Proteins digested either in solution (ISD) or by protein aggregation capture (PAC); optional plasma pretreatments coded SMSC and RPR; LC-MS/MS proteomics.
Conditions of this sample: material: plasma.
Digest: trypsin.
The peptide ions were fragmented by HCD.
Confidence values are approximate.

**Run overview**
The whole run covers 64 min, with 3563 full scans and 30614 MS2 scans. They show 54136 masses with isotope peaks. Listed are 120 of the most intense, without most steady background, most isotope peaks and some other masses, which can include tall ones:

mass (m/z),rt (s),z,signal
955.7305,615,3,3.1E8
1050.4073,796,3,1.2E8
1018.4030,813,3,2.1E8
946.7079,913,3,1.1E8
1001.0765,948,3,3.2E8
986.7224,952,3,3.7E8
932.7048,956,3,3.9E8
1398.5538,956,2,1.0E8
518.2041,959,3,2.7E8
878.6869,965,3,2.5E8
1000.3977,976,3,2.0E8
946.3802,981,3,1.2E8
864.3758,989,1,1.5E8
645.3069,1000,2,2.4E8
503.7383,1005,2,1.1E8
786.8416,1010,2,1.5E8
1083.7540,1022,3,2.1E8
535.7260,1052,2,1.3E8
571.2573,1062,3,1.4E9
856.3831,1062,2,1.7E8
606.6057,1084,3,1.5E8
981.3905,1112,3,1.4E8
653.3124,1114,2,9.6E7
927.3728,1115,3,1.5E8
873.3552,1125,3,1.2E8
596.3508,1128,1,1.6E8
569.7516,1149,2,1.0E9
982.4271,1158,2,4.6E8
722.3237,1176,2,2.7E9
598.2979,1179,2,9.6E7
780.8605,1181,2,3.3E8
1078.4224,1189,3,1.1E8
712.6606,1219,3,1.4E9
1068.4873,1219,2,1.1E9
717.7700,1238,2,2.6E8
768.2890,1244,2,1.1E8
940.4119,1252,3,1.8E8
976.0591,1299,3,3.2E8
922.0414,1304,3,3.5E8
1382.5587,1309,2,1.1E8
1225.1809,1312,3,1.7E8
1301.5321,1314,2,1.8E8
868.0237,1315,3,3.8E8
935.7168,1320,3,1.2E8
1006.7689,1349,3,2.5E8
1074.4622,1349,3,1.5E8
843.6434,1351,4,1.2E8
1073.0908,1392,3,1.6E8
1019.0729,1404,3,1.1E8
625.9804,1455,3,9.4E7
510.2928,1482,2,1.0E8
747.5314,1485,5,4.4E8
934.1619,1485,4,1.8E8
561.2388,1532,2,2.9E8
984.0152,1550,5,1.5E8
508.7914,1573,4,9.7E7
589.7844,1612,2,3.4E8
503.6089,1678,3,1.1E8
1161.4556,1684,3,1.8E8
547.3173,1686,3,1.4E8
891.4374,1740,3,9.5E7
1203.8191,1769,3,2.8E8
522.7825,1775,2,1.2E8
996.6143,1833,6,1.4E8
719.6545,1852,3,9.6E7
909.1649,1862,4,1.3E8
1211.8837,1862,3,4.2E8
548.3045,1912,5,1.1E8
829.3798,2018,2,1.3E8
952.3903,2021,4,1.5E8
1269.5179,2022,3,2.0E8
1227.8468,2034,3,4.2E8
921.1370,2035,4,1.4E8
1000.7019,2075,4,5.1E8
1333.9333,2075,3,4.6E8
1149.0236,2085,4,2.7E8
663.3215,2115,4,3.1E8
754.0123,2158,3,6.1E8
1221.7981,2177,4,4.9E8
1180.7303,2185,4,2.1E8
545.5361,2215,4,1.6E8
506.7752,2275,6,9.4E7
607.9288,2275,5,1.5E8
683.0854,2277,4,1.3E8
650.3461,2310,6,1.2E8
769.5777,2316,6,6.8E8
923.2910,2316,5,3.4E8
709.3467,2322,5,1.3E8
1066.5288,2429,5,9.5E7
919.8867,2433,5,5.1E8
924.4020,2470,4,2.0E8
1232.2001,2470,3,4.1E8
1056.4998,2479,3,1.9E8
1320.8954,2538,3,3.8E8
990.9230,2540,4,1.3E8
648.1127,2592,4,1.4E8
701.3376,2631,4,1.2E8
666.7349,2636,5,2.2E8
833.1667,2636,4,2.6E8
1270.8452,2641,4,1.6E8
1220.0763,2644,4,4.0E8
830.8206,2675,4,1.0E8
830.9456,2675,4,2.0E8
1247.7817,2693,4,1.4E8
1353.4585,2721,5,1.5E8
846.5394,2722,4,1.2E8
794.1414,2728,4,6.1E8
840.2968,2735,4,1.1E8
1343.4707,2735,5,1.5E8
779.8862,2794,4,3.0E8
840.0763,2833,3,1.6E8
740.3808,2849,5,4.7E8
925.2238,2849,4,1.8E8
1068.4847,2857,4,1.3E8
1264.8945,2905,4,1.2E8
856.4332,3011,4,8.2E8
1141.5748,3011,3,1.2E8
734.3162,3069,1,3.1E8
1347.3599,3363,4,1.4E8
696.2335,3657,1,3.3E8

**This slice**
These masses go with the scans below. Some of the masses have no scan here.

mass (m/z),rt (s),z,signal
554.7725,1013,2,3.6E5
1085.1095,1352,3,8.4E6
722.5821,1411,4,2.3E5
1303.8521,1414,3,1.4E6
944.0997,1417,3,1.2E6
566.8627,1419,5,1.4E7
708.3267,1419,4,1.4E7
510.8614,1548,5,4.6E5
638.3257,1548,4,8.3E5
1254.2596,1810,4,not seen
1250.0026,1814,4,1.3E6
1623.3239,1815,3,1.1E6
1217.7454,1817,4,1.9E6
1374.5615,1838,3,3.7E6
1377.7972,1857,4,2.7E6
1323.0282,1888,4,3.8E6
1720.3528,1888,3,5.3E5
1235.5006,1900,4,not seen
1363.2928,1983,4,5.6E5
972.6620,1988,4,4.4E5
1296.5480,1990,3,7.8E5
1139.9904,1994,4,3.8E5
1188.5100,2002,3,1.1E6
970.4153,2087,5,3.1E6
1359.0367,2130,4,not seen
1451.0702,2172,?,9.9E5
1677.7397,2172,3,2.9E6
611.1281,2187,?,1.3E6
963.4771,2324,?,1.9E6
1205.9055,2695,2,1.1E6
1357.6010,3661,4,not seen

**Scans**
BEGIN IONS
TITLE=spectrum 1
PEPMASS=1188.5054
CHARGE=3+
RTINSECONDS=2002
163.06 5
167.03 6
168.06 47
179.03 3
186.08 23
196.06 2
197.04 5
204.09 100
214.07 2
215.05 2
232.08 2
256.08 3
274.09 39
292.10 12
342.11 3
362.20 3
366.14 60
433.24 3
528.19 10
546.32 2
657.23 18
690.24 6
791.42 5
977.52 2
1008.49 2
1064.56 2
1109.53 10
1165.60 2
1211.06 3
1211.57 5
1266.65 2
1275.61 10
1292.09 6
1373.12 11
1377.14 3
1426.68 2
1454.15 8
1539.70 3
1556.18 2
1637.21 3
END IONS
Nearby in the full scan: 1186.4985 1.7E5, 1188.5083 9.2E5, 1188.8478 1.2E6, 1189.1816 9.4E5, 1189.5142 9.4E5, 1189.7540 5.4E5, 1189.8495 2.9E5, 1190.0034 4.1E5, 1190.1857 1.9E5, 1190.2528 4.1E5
Ranked matches: {"VIDFN(+1548.54)C(+57.02)TTSSVSSALANTK": "probable"}
Ions assigned: 204.09 = oxonium HexNAc, 366.14 = oxonium HexHexNAc, 168.06 = oxonium HexNAc-2H2O, 274.09 = oxonium NeuAc-H2O, 186.08 = oxonium HexNAc-H2O, 657.23 = oxonium HexHexNAcNeuAc, 292.10 = oxonium NeuAc, 1373.12 = Y4^2, 1109.53 = Y1^2, 528.19 = oxonium Hex2HexNAc, 1454.15 = Y5^2, 1292.09 = Y3^2, 791.42 = y8, 1211.57 = Y2^2 M+1, 433.24 = y4, 1211.06 = Y2^2, 362.20 = y3, 1064.56 = y11, 1165.60 = y12, 546.32 = y5, 1266.65 = y13, 1426.68 = y14, 977.52 = y10

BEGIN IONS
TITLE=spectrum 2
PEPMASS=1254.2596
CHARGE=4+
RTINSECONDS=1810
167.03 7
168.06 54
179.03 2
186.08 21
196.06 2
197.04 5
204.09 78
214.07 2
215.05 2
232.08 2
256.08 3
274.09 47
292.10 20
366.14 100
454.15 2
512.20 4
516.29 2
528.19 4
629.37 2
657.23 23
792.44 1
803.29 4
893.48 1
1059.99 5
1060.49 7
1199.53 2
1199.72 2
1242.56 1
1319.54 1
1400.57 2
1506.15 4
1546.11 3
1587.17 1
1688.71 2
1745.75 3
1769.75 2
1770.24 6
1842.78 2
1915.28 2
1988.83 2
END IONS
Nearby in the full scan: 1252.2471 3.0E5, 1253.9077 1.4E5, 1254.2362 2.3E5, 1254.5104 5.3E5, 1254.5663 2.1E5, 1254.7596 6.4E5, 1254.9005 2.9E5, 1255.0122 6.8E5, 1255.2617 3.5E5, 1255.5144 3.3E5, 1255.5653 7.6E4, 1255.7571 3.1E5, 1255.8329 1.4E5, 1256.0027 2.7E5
Ranked matches: {"QDQC(+57.02)IYNTTYLNVQR plus an N-glycan near 3098 Da; its composition is open": "probable"}
Ions assigned: 366.14 = oxonium HexHexNAc, 204.09 = oxonium HexNAc, 168.06 = oxonium HexNAc-2H2O, 274.09 = oxonium NeuAc-H2O, 657.23 = oxonium HexHexNAcNeuAc, 186.08 = oxonium HexNAc-H2O, 292.10 = oxonium NeuAc, 1060.49 = Y1^2 M+1, 1059.99 = Y1^2, 528.19 = oxonium Hex2HexNAc, 512.20 = oxonium HexHexNAcFuc, 629.37 = y5, 516.29 = y4, 1242.56 = Y3^2, 792.44 = y6, 893.48 = y7

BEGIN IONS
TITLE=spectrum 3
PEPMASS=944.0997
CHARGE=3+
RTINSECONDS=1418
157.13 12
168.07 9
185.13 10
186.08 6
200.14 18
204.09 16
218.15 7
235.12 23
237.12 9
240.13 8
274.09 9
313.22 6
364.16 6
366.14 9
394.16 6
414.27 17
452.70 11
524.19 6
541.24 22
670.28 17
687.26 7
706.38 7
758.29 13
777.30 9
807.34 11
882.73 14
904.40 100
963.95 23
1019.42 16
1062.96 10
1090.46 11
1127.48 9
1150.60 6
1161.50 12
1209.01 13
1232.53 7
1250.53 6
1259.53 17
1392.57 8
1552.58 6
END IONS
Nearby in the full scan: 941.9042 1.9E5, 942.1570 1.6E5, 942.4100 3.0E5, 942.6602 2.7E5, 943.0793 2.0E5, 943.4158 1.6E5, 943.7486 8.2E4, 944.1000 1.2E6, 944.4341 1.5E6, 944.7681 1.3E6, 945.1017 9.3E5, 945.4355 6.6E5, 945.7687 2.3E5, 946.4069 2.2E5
Ranked matches: {"LAKTYETTLEKC(+57.02)C(+57.02)AAADPHEC(+57.02)YAK": "secure"}
Ions assigned: 904.40 = y7, 235.12 = internal-PH, 963.95 = b17^2, 541.24 = y4, 200.14 = y2-H2O, 414.27 = b4, 1259.53 = y21^2, 670.28 = y5, 1019.42 = y8, 882.73 = y22^3, 1209.01 = y20^2, 758.29 = internal-PHEC(+57.02)YA, 1161.50 = y10, 157.13 = a2, 1090.46 = y9, 452.70 = y7^2, 807.34 = y6, 185.13 = b2, 1062.96 = y18^2, 1127.48 = y19^2, 1392.57 = y12, 218.15 = y2, 1232.53 = y11, 687.26 = internal-PHEC(+57.02)Y, 706.38 = b6, 313.22 = b3, 394.16 = internal-TYE, 1552.58 = y13, 524.19 = internal-PHEC(+57.02), 1250.53 = y21-H2O^2, 364.16 = internal-PHE, 1150.60 = b10

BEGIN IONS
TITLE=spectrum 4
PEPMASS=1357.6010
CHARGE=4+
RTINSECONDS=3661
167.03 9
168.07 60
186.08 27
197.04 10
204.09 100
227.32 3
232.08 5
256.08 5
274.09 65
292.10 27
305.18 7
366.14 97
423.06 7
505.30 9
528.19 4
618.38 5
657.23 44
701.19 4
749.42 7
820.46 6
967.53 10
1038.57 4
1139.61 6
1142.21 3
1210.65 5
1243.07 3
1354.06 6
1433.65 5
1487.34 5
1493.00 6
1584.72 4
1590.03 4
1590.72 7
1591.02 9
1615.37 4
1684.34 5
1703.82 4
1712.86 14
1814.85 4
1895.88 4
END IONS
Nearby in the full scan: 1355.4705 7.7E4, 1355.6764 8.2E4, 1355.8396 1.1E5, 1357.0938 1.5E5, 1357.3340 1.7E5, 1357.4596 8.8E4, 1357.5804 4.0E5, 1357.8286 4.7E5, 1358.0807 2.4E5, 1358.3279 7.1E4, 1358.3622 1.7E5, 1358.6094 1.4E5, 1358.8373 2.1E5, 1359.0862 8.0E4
Ranked matches: no reliable match

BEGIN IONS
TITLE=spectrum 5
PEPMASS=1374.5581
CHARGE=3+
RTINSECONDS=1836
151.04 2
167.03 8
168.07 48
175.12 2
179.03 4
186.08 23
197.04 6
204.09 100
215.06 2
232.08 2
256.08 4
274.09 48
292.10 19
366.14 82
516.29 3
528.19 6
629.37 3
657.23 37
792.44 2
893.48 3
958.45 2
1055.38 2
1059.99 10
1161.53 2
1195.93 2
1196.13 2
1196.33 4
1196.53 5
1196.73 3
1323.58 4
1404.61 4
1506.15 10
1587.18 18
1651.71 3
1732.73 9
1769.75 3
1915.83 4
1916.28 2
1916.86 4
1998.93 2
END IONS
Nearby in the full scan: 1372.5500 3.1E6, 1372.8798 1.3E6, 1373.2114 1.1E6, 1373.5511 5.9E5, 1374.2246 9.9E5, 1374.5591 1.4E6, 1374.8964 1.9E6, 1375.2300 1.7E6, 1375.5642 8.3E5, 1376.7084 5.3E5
Ranked matches: {"QDQC(+57.02)IYN(+2204.77)TTYLNVQR as its M+1 isotope": "probable"}
Ions assigned: 204.09 = oxonium HexNAc, 366.14 = oxonium HexHexNAc, 274.09 = oxonium NeuAc-H2O, 168.07 = oxonium HexNAc-2H2O, 657.23 = oxonium HexHexNAcNeuAc, 186.08 = oxonium HexNAc-H2O, 292.10 = oxonium NeuAc, 1059.99 = Y1^2, 528.19 = oxonium Hex2HexNAc, 1323.58 = Y4^2, 1404.61 = Y5^2, 516.29 = y4, 629.37 = y5, 893.48 = y7, 175.12 = y1, 958.45 = Y0^2, 792.44 = y6, 1161.53 = Y2^2

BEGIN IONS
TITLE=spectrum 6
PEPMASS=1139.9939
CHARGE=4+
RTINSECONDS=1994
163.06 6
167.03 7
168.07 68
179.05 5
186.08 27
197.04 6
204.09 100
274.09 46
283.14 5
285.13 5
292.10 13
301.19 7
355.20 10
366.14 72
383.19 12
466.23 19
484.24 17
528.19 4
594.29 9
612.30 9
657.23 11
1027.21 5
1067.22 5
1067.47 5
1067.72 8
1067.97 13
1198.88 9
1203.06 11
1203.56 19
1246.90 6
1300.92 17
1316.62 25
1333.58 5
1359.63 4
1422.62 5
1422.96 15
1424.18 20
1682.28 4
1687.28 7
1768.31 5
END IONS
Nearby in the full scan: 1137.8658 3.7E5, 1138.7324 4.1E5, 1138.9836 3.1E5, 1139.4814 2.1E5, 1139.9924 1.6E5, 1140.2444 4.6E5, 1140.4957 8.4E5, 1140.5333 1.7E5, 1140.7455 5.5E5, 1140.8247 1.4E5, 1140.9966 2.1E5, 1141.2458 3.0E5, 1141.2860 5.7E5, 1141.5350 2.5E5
Ranked matches: not identified

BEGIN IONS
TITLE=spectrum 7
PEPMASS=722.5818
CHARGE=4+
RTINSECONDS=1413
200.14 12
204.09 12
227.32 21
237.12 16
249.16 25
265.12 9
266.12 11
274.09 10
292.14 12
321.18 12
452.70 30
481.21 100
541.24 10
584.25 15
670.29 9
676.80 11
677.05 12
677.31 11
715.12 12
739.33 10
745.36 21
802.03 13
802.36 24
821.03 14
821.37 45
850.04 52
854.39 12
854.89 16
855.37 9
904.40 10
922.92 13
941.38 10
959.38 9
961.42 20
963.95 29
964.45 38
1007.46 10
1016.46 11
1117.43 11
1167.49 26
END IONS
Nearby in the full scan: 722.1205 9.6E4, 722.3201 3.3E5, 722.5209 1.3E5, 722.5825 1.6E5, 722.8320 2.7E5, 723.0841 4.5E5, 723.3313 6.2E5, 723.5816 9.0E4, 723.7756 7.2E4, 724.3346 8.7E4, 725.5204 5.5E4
Ranked matches: {"LAKTYETTLEKC(+57.02)C(+57.02)AAADPH(+57.02)EC(+57.02)YAK": "outside chance"}
Ions assigned: 481.21 = y7^2, 964.45 = b17^2 M+1, 963.95 = b17^2, 961.42 = y7, 200.14 = y2-H2O, 541.24 = y4, 670.29 = y5

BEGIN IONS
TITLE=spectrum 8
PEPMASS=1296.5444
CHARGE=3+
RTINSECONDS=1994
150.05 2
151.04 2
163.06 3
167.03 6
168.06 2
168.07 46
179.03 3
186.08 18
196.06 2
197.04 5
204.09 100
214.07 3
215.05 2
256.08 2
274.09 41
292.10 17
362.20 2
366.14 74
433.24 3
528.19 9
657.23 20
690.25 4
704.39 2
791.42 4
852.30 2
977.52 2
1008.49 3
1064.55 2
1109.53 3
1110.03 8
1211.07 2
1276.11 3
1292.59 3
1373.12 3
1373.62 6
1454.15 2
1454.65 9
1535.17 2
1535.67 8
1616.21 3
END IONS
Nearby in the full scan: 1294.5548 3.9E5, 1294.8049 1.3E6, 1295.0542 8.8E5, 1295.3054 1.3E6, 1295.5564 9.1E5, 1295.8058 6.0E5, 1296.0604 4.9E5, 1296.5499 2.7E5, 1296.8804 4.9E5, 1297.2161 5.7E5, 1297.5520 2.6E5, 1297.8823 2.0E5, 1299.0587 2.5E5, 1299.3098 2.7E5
Ranked matches: {"VIDFN(+1872.65)C(+57.02)TTSSVSSALANTK": "probable"}
Ions assigned: 204.09 = oxonium HexNAc, 366.14 = oxonium HexHexNAc, 168.07 = oxonium HexNAc-2H2O, 274.09 = oxonium NeuAc-H2O, 657.23 = oxonium HexHexNAcNeuAc, 186.08 = oxonium HexNAc-H2O, 292.10 = oxonium NeuAc, 528.19 = oxonium Hex2HexNAc, 1110.03 = Y1^2 M+1, 1373.62 = Y4^2 M+1, 791.42 = y8, 1109.53 = Y1^2, 433.24 = y4, 1373.12 = Y4^2, 1454.15 = Y5^2, 977.52 = y10, 1064.55 = y11, 704.39 = y7, 362.20 = y3, 1211.07 = Y2^2

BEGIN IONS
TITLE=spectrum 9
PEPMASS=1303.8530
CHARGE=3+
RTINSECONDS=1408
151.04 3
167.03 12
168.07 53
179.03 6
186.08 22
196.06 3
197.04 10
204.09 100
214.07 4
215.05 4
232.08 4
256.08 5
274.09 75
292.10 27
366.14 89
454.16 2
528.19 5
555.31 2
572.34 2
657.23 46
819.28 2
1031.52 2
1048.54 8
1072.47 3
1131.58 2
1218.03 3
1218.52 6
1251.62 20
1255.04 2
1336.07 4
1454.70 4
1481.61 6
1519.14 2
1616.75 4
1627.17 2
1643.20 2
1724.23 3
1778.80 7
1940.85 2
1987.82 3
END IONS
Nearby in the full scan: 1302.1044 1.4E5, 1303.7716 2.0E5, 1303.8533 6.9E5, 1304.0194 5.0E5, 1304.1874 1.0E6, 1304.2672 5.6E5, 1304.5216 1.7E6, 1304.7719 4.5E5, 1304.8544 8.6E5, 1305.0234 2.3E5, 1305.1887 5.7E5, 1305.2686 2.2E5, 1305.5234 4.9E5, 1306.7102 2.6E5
Ranked matches: unidentified

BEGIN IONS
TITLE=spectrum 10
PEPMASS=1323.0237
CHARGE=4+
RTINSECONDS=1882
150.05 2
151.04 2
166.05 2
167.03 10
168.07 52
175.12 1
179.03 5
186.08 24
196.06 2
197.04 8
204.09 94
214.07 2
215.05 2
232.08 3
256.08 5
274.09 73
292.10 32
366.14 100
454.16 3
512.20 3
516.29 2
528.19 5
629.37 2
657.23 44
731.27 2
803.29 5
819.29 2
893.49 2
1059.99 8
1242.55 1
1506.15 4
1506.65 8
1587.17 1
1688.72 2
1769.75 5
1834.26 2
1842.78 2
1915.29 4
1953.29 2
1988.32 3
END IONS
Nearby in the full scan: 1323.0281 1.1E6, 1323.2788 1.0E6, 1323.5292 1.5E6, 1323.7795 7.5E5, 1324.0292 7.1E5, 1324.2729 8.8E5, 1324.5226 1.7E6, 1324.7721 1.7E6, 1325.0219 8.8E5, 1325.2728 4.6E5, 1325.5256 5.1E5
Ranked matches: {"QDQC(+57.02)IYN(+3372.19)TTYLNVQR as its M+1 isotope": "probable"}
Ions assigned: 366.14 = oxonium HexHexNAc, 204.09 = oxonium HexNAc, 274.09 = oxonium NeuAc-H2O, 168.07 = oxonium HexNAc-2H2O, 657.23 = oxonium HexHexNAcNeuAc, 292.10 = oxonium NeuAc, 186.08 = oxonium HexNAc-H2O, 1059.99 = Y1^2, 528.19 = oxonium Hex2HexNAc, 512.20 = oxonium HexHexNAcFuc, 629.37 = y5, 893.49 = y7, 516.29 = y4, 175.12 = y1, 1242.55 = Y3^2

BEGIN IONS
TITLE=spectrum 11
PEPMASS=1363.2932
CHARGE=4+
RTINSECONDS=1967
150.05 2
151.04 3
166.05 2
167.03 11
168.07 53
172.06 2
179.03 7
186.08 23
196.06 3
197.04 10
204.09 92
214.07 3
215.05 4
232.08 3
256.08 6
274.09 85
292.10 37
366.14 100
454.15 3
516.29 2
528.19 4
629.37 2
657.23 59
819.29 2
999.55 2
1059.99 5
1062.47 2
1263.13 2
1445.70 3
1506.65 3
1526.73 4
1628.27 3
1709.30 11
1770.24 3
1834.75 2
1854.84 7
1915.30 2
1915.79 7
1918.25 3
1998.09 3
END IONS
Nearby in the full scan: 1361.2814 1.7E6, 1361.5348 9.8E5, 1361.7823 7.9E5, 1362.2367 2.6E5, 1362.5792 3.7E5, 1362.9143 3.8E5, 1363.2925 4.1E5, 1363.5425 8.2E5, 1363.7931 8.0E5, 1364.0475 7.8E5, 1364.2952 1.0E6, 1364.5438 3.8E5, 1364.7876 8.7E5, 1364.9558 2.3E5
Ranked matches: unassigned

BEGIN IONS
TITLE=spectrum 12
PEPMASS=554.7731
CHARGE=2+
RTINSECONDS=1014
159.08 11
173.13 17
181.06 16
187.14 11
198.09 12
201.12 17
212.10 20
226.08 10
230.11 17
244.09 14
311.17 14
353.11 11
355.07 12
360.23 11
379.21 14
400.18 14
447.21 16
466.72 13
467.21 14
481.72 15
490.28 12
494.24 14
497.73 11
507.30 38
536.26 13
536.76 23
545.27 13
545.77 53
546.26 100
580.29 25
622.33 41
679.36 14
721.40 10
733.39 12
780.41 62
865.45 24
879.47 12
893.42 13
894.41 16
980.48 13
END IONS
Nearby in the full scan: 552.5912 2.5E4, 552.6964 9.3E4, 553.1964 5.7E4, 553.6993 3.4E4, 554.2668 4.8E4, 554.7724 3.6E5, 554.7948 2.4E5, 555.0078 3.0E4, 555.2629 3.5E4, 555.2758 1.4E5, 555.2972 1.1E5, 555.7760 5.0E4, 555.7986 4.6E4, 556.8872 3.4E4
Ranked matches: {"QDGSVDFGRK": "secure"}
Ions assigned: 546.26 = precursor-NH3^2, 545.77 = precursor-H2O^2, 622.33 = y5, 507.30 = y4, 865.45 = y8, 481.72 = b9^2, 244.09 = b2, 980.48 = y9, 490.28 = y4-NH3, 360.23 = y3, 226.08 = b2-H2O, 721.40 = y6

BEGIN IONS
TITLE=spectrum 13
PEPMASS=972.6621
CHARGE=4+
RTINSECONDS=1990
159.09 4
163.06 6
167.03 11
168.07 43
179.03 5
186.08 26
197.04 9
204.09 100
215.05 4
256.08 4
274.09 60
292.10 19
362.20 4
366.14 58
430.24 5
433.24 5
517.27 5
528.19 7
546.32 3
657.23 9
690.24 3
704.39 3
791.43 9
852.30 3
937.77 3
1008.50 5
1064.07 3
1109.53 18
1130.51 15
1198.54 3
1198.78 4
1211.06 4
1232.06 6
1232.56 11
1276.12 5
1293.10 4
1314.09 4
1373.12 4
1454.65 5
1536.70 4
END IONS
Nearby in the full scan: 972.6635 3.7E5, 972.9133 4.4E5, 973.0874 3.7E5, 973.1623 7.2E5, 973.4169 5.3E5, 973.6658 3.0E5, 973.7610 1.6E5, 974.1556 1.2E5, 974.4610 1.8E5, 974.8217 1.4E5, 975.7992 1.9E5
Ranked matches: {"VIDFN(+1872.65)C(+57.02)TTSSVSSALANTK": "probable"}
Ions assigned: 204.09 = oxonium HexNAc, 274.09 = oxonium NeuAc-H2O, 366.14 = oxonium HexHexNAc, 168.07 = oxonium HexNAc-2H2O, 186.08 = oxonium HexNAc-H2O, 292.10 = oxonium NeuAc, 1109.53 = Y1^2, 791.43 = y8, 657.23 = oxonium HexHexNAcNeuAc, 528.19 = oxonium Hex2HexNAc, 433.24 = y4, 1211.06 = Y2^2, 362.20 = y3, 1373.12 = Y4^2, 546.32 = y5, 704.39 = y7

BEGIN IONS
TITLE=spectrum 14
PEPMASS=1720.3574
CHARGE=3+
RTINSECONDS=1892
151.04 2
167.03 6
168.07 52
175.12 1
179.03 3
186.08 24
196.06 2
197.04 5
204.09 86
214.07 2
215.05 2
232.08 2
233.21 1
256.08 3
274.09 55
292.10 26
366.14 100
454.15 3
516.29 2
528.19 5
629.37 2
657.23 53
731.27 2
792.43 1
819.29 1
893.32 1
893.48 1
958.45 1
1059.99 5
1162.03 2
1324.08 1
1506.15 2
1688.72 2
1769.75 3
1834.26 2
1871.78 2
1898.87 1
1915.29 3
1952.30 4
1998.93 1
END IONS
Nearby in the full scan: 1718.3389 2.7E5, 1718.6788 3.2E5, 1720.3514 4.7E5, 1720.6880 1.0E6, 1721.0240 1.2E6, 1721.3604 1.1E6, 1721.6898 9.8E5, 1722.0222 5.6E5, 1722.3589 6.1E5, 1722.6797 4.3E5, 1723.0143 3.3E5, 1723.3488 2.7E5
Ranked matches: {"QDQC(+57.02)IYNTTYLNVQR carrying about 3243 Da of N-glycan of unsettled composition": "probable"}
Ions assigned: 366.14 = oxonium HexHexNAc, 204.09 = oxonium HexNAc, 274.09 = oxonium NeuAc-H2O, 657.23 = oxonium HexHexNAcNeuAc, 168.07 = oxonium HexNAc-2H2O, 292.10 = oxonium NeuAc, 186.08 = oxonium HexNAc-H2O, 1059.99 = Y1^2, 528.19 = oxonium Hex2HexNAc, 516.29 = y4, 629.37 = y5, 175.12 = y1, 893.48 = y7, 958.45 = Y0^2, 792.43 = y6

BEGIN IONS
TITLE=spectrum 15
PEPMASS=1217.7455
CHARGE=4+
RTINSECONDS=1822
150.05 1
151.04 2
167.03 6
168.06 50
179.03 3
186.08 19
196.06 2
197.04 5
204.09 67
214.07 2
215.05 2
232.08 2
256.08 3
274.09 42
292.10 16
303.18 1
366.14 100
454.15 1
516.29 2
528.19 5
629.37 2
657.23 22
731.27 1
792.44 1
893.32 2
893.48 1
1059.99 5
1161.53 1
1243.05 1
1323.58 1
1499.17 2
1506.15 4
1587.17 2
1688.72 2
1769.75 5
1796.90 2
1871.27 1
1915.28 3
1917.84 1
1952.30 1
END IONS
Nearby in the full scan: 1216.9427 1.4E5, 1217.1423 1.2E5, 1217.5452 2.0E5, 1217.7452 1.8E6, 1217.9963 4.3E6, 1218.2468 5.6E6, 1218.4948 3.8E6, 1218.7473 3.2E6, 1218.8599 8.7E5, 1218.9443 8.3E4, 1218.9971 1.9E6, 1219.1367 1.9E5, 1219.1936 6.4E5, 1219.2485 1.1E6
Ranked matches: {"QDQC(+57.02)IYNTTYLNVQR with an N-glycan of about 2952 Da, composition not settled": "probable"}
Ions assigned: 366.14 = oxonium HexHexNAc, 204.09 = oxonium HexNAc, 168.06 = oxonium HexNAc-2H2O, 274.09 = oxonium NeuAc-H2O, 657.23 = oxonium HexHexNAcNeuAc, 186.08 = oxonium HexNAc-H2O, 292.10 = oxonium NeuAc, 1059.99 = Y1^2, 528.19 = oxonium Hex2HexNAc, 516.29 = y4, 629.37 = y5, 1161.53 = Y2^2, 1323.58 = Y4^2, 893.48 = y7, 792.44 = y6, 303.18 = y2

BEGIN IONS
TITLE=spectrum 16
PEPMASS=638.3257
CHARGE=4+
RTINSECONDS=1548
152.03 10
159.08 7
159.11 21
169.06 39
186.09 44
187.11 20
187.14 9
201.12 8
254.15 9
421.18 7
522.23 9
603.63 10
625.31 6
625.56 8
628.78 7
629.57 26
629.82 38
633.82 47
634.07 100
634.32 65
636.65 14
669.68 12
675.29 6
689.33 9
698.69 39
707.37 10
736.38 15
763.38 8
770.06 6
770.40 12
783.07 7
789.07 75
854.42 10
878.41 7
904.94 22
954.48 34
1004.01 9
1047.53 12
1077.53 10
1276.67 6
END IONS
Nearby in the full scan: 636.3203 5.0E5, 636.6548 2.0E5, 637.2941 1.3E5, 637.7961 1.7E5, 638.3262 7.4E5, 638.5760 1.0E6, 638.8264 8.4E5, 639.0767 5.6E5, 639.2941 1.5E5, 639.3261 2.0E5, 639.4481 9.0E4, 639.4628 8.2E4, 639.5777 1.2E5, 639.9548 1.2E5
Ranked matches: {"GQGTLSVVTMYHAKAKDQLTC(+57.02)NK": "secure"}
Ions assigned: 634.07 = precursor-NH3^4, 789.07 = y21^3, 634.32 = precursor-NH3^4 M+1, 633.82 = precursor-H2O^4, 186.09 = b2, 698.69 = y18^3, 169.06 = b2-NH3, 954.48 = y16^2, 904.94 = y15^2, 159.11 = internal-SV-CO, 187.11 = internal-SV, 736.38 = y19^3, 636.65 = y16^3, 770.40 = y20^3 M+1, 1047.53 = y18^2, 669.68 = y17^3, 854.42 = y14^2, 603.63 = y15^3, 707.37 = y12^2, 1077.53 = y9, 522.23 = y4, 1004.01 = y17^2, 201.12 = internal-LS, 763.38 = y6, 421.18 = y3, 159.08 = internal-GT, 878.41 = y7, 770.06 = y20^3, 1276.67 = y11

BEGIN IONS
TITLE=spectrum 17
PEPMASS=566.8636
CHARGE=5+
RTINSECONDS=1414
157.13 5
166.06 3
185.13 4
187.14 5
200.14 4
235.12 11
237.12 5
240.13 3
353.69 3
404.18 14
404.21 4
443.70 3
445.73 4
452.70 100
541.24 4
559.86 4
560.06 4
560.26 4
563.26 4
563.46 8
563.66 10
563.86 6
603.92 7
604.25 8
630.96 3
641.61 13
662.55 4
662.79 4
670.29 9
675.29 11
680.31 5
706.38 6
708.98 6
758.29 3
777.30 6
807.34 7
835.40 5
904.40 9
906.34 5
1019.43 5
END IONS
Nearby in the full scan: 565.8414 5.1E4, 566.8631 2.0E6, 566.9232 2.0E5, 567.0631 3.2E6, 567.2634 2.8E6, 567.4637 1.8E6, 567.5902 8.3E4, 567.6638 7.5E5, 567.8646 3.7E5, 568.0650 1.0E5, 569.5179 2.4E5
Same neutral mass as scan 3, at another charge and at about the same time. Recurring here: scan 3's b2, b6, y4, y5, y6, y7, y7^2 and y8.
Ranked matches: {"LAKTYETTLEKC(+57.02)C(+57.02)AAADPHEC(+57.02)YAK": "probable"}
Ions assigned: 452.70 = y7^2, 404.18 = y6^2, 641.61 = y16^3, 675.29 = y17^3, 235.12 = internal-PH, 563.66 = precursor-NH3^5 M+1, 670.29 = y5, 904.40 = y7, 604.25 = y15^3 M+1, 563.46 = precursor-NH3^5, 807.34 = y6, 603.92 = y15^3, 708.98 = y18^3, 706.38 = b6, 563.86 = precursor-NH3^5 M+2, 157.13 = a2, 1019.43 = y8, 835.40 = b14^2, 185.13 = b2, 200.14 = y2-H2O, 445.73 = b8-H2O^2, 563.26 = precursor-H2O^5, 541.24 = y4, 404.21 = b7^2, 758.29 = internal-PHEC(+57.02)YA, 443.70 = y7-H2O^2, 353.69 = b6^2

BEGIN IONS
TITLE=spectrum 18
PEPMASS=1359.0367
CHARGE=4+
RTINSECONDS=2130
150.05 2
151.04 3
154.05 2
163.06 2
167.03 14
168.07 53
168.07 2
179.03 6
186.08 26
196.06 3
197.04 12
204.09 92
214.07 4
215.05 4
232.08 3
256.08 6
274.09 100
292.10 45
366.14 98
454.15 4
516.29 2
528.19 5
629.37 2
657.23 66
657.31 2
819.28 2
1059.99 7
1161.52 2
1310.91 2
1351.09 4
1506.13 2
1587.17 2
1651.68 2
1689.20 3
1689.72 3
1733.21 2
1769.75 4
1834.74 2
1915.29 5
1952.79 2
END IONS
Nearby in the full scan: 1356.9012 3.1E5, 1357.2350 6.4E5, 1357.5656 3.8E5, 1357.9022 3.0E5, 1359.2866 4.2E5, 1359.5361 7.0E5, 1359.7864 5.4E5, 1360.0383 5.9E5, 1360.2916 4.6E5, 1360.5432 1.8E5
Ranked matches: not identified

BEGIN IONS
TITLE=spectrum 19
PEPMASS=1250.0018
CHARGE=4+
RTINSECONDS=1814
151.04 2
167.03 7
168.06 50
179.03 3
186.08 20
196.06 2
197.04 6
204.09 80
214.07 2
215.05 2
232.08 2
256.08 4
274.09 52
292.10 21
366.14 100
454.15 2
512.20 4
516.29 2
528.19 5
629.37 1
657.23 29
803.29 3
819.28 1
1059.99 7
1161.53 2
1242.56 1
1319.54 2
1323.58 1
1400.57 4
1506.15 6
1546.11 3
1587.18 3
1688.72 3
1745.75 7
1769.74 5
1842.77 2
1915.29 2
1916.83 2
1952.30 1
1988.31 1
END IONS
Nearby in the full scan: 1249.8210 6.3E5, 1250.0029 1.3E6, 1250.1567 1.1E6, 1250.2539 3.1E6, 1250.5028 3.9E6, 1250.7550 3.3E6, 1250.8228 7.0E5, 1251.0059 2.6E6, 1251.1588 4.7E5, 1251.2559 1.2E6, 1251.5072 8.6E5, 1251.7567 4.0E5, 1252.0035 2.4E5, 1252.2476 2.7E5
Ranked matches: not identified

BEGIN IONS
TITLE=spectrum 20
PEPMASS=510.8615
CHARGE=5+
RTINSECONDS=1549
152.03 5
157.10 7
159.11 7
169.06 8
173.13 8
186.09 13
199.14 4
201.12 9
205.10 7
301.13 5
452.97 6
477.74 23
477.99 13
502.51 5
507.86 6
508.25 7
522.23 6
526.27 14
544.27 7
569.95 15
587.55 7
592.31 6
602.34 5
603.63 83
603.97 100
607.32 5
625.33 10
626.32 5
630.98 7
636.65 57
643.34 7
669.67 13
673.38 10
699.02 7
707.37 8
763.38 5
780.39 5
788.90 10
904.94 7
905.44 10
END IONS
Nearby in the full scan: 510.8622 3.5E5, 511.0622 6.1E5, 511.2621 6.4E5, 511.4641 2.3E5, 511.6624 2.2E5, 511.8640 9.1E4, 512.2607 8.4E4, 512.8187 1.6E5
The same neutral mass as scan 16, at another charge and at about the same time. Shared peaks include that scan's b2, y4, y6, y12^2, y15^2, y15^3, y16^3 and y17^3.
Ranked matches: {"GQGTLSVVTMYHAKAKDQLTC(+57.02)NK": "probable"}
Ions assigned: 603.97 = y15^3 M+1, 603.63 = y15^3, 636.65 = y16^3, 569.95 = y14^3, 526.27 = y13^3, 186.09 = b2, 669.67 = y17^3, 905.44 = y15^2 M+1, 788.90 = y13^2, 625.33 = b7-H2O, 201.12 = internal-LS, 707.37 = y12^2, 173.13 = internal-LS-CO, 169.06 = b2-NH3, 544.27 = b6, 904.94 = y15^2, 643.34 = b7, 522.23 = y4, 301.13 = internal-YH, 780.39 = y13-NH3^2, 763.38 = y6, 199.14 = internal-VV

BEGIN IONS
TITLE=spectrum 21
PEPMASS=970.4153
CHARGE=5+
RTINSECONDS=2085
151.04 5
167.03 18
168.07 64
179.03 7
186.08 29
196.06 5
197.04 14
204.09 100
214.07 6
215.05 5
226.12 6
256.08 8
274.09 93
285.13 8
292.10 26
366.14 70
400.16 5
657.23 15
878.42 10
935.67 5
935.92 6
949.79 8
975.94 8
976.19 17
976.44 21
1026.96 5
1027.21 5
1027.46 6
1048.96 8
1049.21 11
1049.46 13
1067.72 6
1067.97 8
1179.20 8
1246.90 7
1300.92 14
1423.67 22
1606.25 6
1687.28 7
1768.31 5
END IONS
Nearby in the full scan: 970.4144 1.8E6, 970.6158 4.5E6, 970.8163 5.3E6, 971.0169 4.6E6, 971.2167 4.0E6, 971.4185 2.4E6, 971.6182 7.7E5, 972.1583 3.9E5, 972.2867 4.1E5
Ranked matches: none found

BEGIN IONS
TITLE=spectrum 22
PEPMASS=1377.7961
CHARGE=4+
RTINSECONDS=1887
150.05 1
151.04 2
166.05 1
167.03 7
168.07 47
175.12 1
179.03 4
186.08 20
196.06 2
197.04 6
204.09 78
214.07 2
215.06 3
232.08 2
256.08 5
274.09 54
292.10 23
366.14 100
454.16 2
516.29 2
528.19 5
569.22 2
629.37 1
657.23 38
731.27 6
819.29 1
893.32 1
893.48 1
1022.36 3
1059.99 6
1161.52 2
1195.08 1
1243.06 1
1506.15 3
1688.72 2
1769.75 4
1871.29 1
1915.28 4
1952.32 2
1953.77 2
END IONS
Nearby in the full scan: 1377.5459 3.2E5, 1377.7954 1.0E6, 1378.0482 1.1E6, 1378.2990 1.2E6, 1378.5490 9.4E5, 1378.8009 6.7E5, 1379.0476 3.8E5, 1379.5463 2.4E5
Ranked matches: {"QDQC(+57.02)IYNTTYLNVQR plus an N-glycan near 3592 Da; its composition is open": "probable"}
Ions assigned: 366.14 = oxonium HexHexNAc, 204.09 = oxonium HexNAc, 274.09 = oxonium NeuAc-H2O, 168.07 = oxonium HexNAc-2H2O, 657.23 = oxonium HexHexNAcNeuAc, 292.10 = oxonium NeuAc, 186.08 = oxonium HexNAc-H2O, 1059.99 = Y1^2, 528.19 = oxonium Hex2HexNAc, 516.29 = y4, 1161.52 = Y2^2, 629.37 = y5, 893.48 = y7, 175.12 = y1

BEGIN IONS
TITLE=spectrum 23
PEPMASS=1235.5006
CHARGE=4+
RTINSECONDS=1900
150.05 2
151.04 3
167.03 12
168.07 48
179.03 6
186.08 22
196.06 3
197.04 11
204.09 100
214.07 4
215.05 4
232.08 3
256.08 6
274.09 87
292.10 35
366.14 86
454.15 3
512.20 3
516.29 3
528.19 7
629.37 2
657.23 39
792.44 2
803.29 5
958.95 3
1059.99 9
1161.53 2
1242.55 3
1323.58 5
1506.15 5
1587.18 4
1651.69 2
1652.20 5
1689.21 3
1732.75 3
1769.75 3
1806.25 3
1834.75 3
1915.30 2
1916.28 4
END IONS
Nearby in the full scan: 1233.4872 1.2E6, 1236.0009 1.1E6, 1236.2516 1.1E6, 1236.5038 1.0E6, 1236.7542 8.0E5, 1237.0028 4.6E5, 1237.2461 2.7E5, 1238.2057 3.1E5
Ranked matches: {"QDQC(+57.02)IYNTTYLNVQR plus an N-glycan near 3023 Da; its composition is open": "probable"}
Ions assigned: 204.09 = oxonium HexNAc, 274.09 = oxonium NeuAc-H2O, 366.14 = oxonium HexHexNAc, 168.07 = oxonium HexNAc-2H2O, 657.23 = oxonium HexHexNAcNeuAc, 292.10 = oxonium NeuAc, 186.08 = oxonium HexNAc-H2O, 1059.99 = Y1^2, 528.19 = oxonium Hex2HexNAc, 1323.58 = Y4^2, 516.29 = y4, 1242.55 = Y3^2, 629.37 = y5, 1161.53 = Y2^2, 792.44 = y6

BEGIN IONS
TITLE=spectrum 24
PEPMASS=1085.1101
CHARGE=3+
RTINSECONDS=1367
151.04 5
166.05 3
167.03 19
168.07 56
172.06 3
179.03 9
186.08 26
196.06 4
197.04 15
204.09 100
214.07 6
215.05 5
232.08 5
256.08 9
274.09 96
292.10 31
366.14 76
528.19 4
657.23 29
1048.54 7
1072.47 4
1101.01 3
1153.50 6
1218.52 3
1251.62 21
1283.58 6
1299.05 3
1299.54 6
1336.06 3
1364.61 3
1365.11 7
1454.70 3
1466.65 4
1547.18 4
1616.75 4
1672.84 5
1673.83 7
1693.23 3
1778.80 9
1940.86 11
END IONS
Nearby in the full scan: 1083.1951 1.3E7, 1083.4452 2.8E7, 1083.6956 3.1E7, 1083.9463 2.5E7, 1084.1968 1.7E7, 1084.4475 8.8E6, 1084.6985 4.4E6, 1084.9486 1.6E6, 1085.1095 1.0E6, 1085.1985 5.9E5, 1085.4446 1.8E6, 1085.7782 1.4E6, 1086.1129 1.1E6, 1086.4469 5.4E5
Ranked matches: unidentified

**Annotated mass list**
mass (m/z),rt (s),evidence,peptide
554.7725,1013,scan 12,QDGSVDFGRK
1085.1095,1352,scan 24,unknown
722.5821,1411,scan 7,LAKTYETTLEKC(+57.02)C(+57.02)AAADPH(+57.02)EC(+57.02)YAK (only a guess)
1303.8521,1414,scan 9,unknown
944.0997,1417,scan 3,LAKTYETTLEKC(+57.02)C(+57.02)AAADPHEC(+57.02)YAK
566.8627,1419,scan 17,LAKTYETTLEKC(+57.02)C(+57.02)AAADPHEC(+57.02)YAK
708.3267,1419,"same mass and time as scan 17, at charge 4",LAKTYETTLEKC(+57.02)C(+57.02)AAADPHEC(+57.02)YAK
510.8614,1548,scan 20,GQGTLSVVTMYHAKAKDQLTC(+57.02)NK
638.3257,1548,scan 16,GQGTLSVVTMYHAKAKDQLTC(+57.02)NK
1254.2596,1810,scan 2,QDQC(+57.02)IYNTTYLNVQR plus an N-glycan near 3098 Da; its composition is open
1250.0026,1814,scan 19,unknown
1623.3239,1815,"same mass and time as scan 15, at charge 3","QDQC(+57.02)IYNTTYLNVQR, glycosylated (about 2952 Da of glycan, composition uncertain)"
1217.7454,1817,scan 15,QDQC(+57.02)IYNTTYLNVQR carrying about 2952 Da of N-glycan of unsettled composition
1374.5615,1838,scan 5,QDQC(+57.02)IYN(+2204.77)TTYLNVQR as its M+1 isotope
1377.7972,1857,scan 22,QDQC(+57.02)IYNTTYLNVQR plus an N-glycan near 3592 Da; its composition is open
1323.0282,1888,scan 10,QDQC(+57.02)IYN(+3372.19)TTYLNVQR as its M+1 isotope
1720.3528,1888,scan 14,"QDQC(+57.02)IYNTTYLNVQR with an N-glycan of about 3243 Da, composition not settled"
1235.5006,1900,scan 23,"QDQC(+57.02)IYNTTYLNVQR, glycosylated (about 3023 Da of glycan, composition uncertain)"
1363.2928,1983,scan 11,unknown
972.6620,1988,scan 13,VIDFN(+1872.65)C(+57.02)TTSSVSSALANTK
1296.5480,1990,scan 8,VIDFN(+1872.65)C(+57.02)TTSSVSSALANTK
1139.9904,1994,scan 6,unknown
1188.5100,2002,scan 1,VIDFN(+1548.54)C(+57.02)TTSSVSSALANTK
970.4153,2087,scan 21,unknown
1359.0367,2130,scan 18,unknown
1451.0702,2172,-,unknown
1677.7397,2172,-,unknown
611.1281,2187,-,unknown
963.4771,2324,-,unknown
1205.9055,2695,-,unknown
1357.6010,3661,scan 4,unknown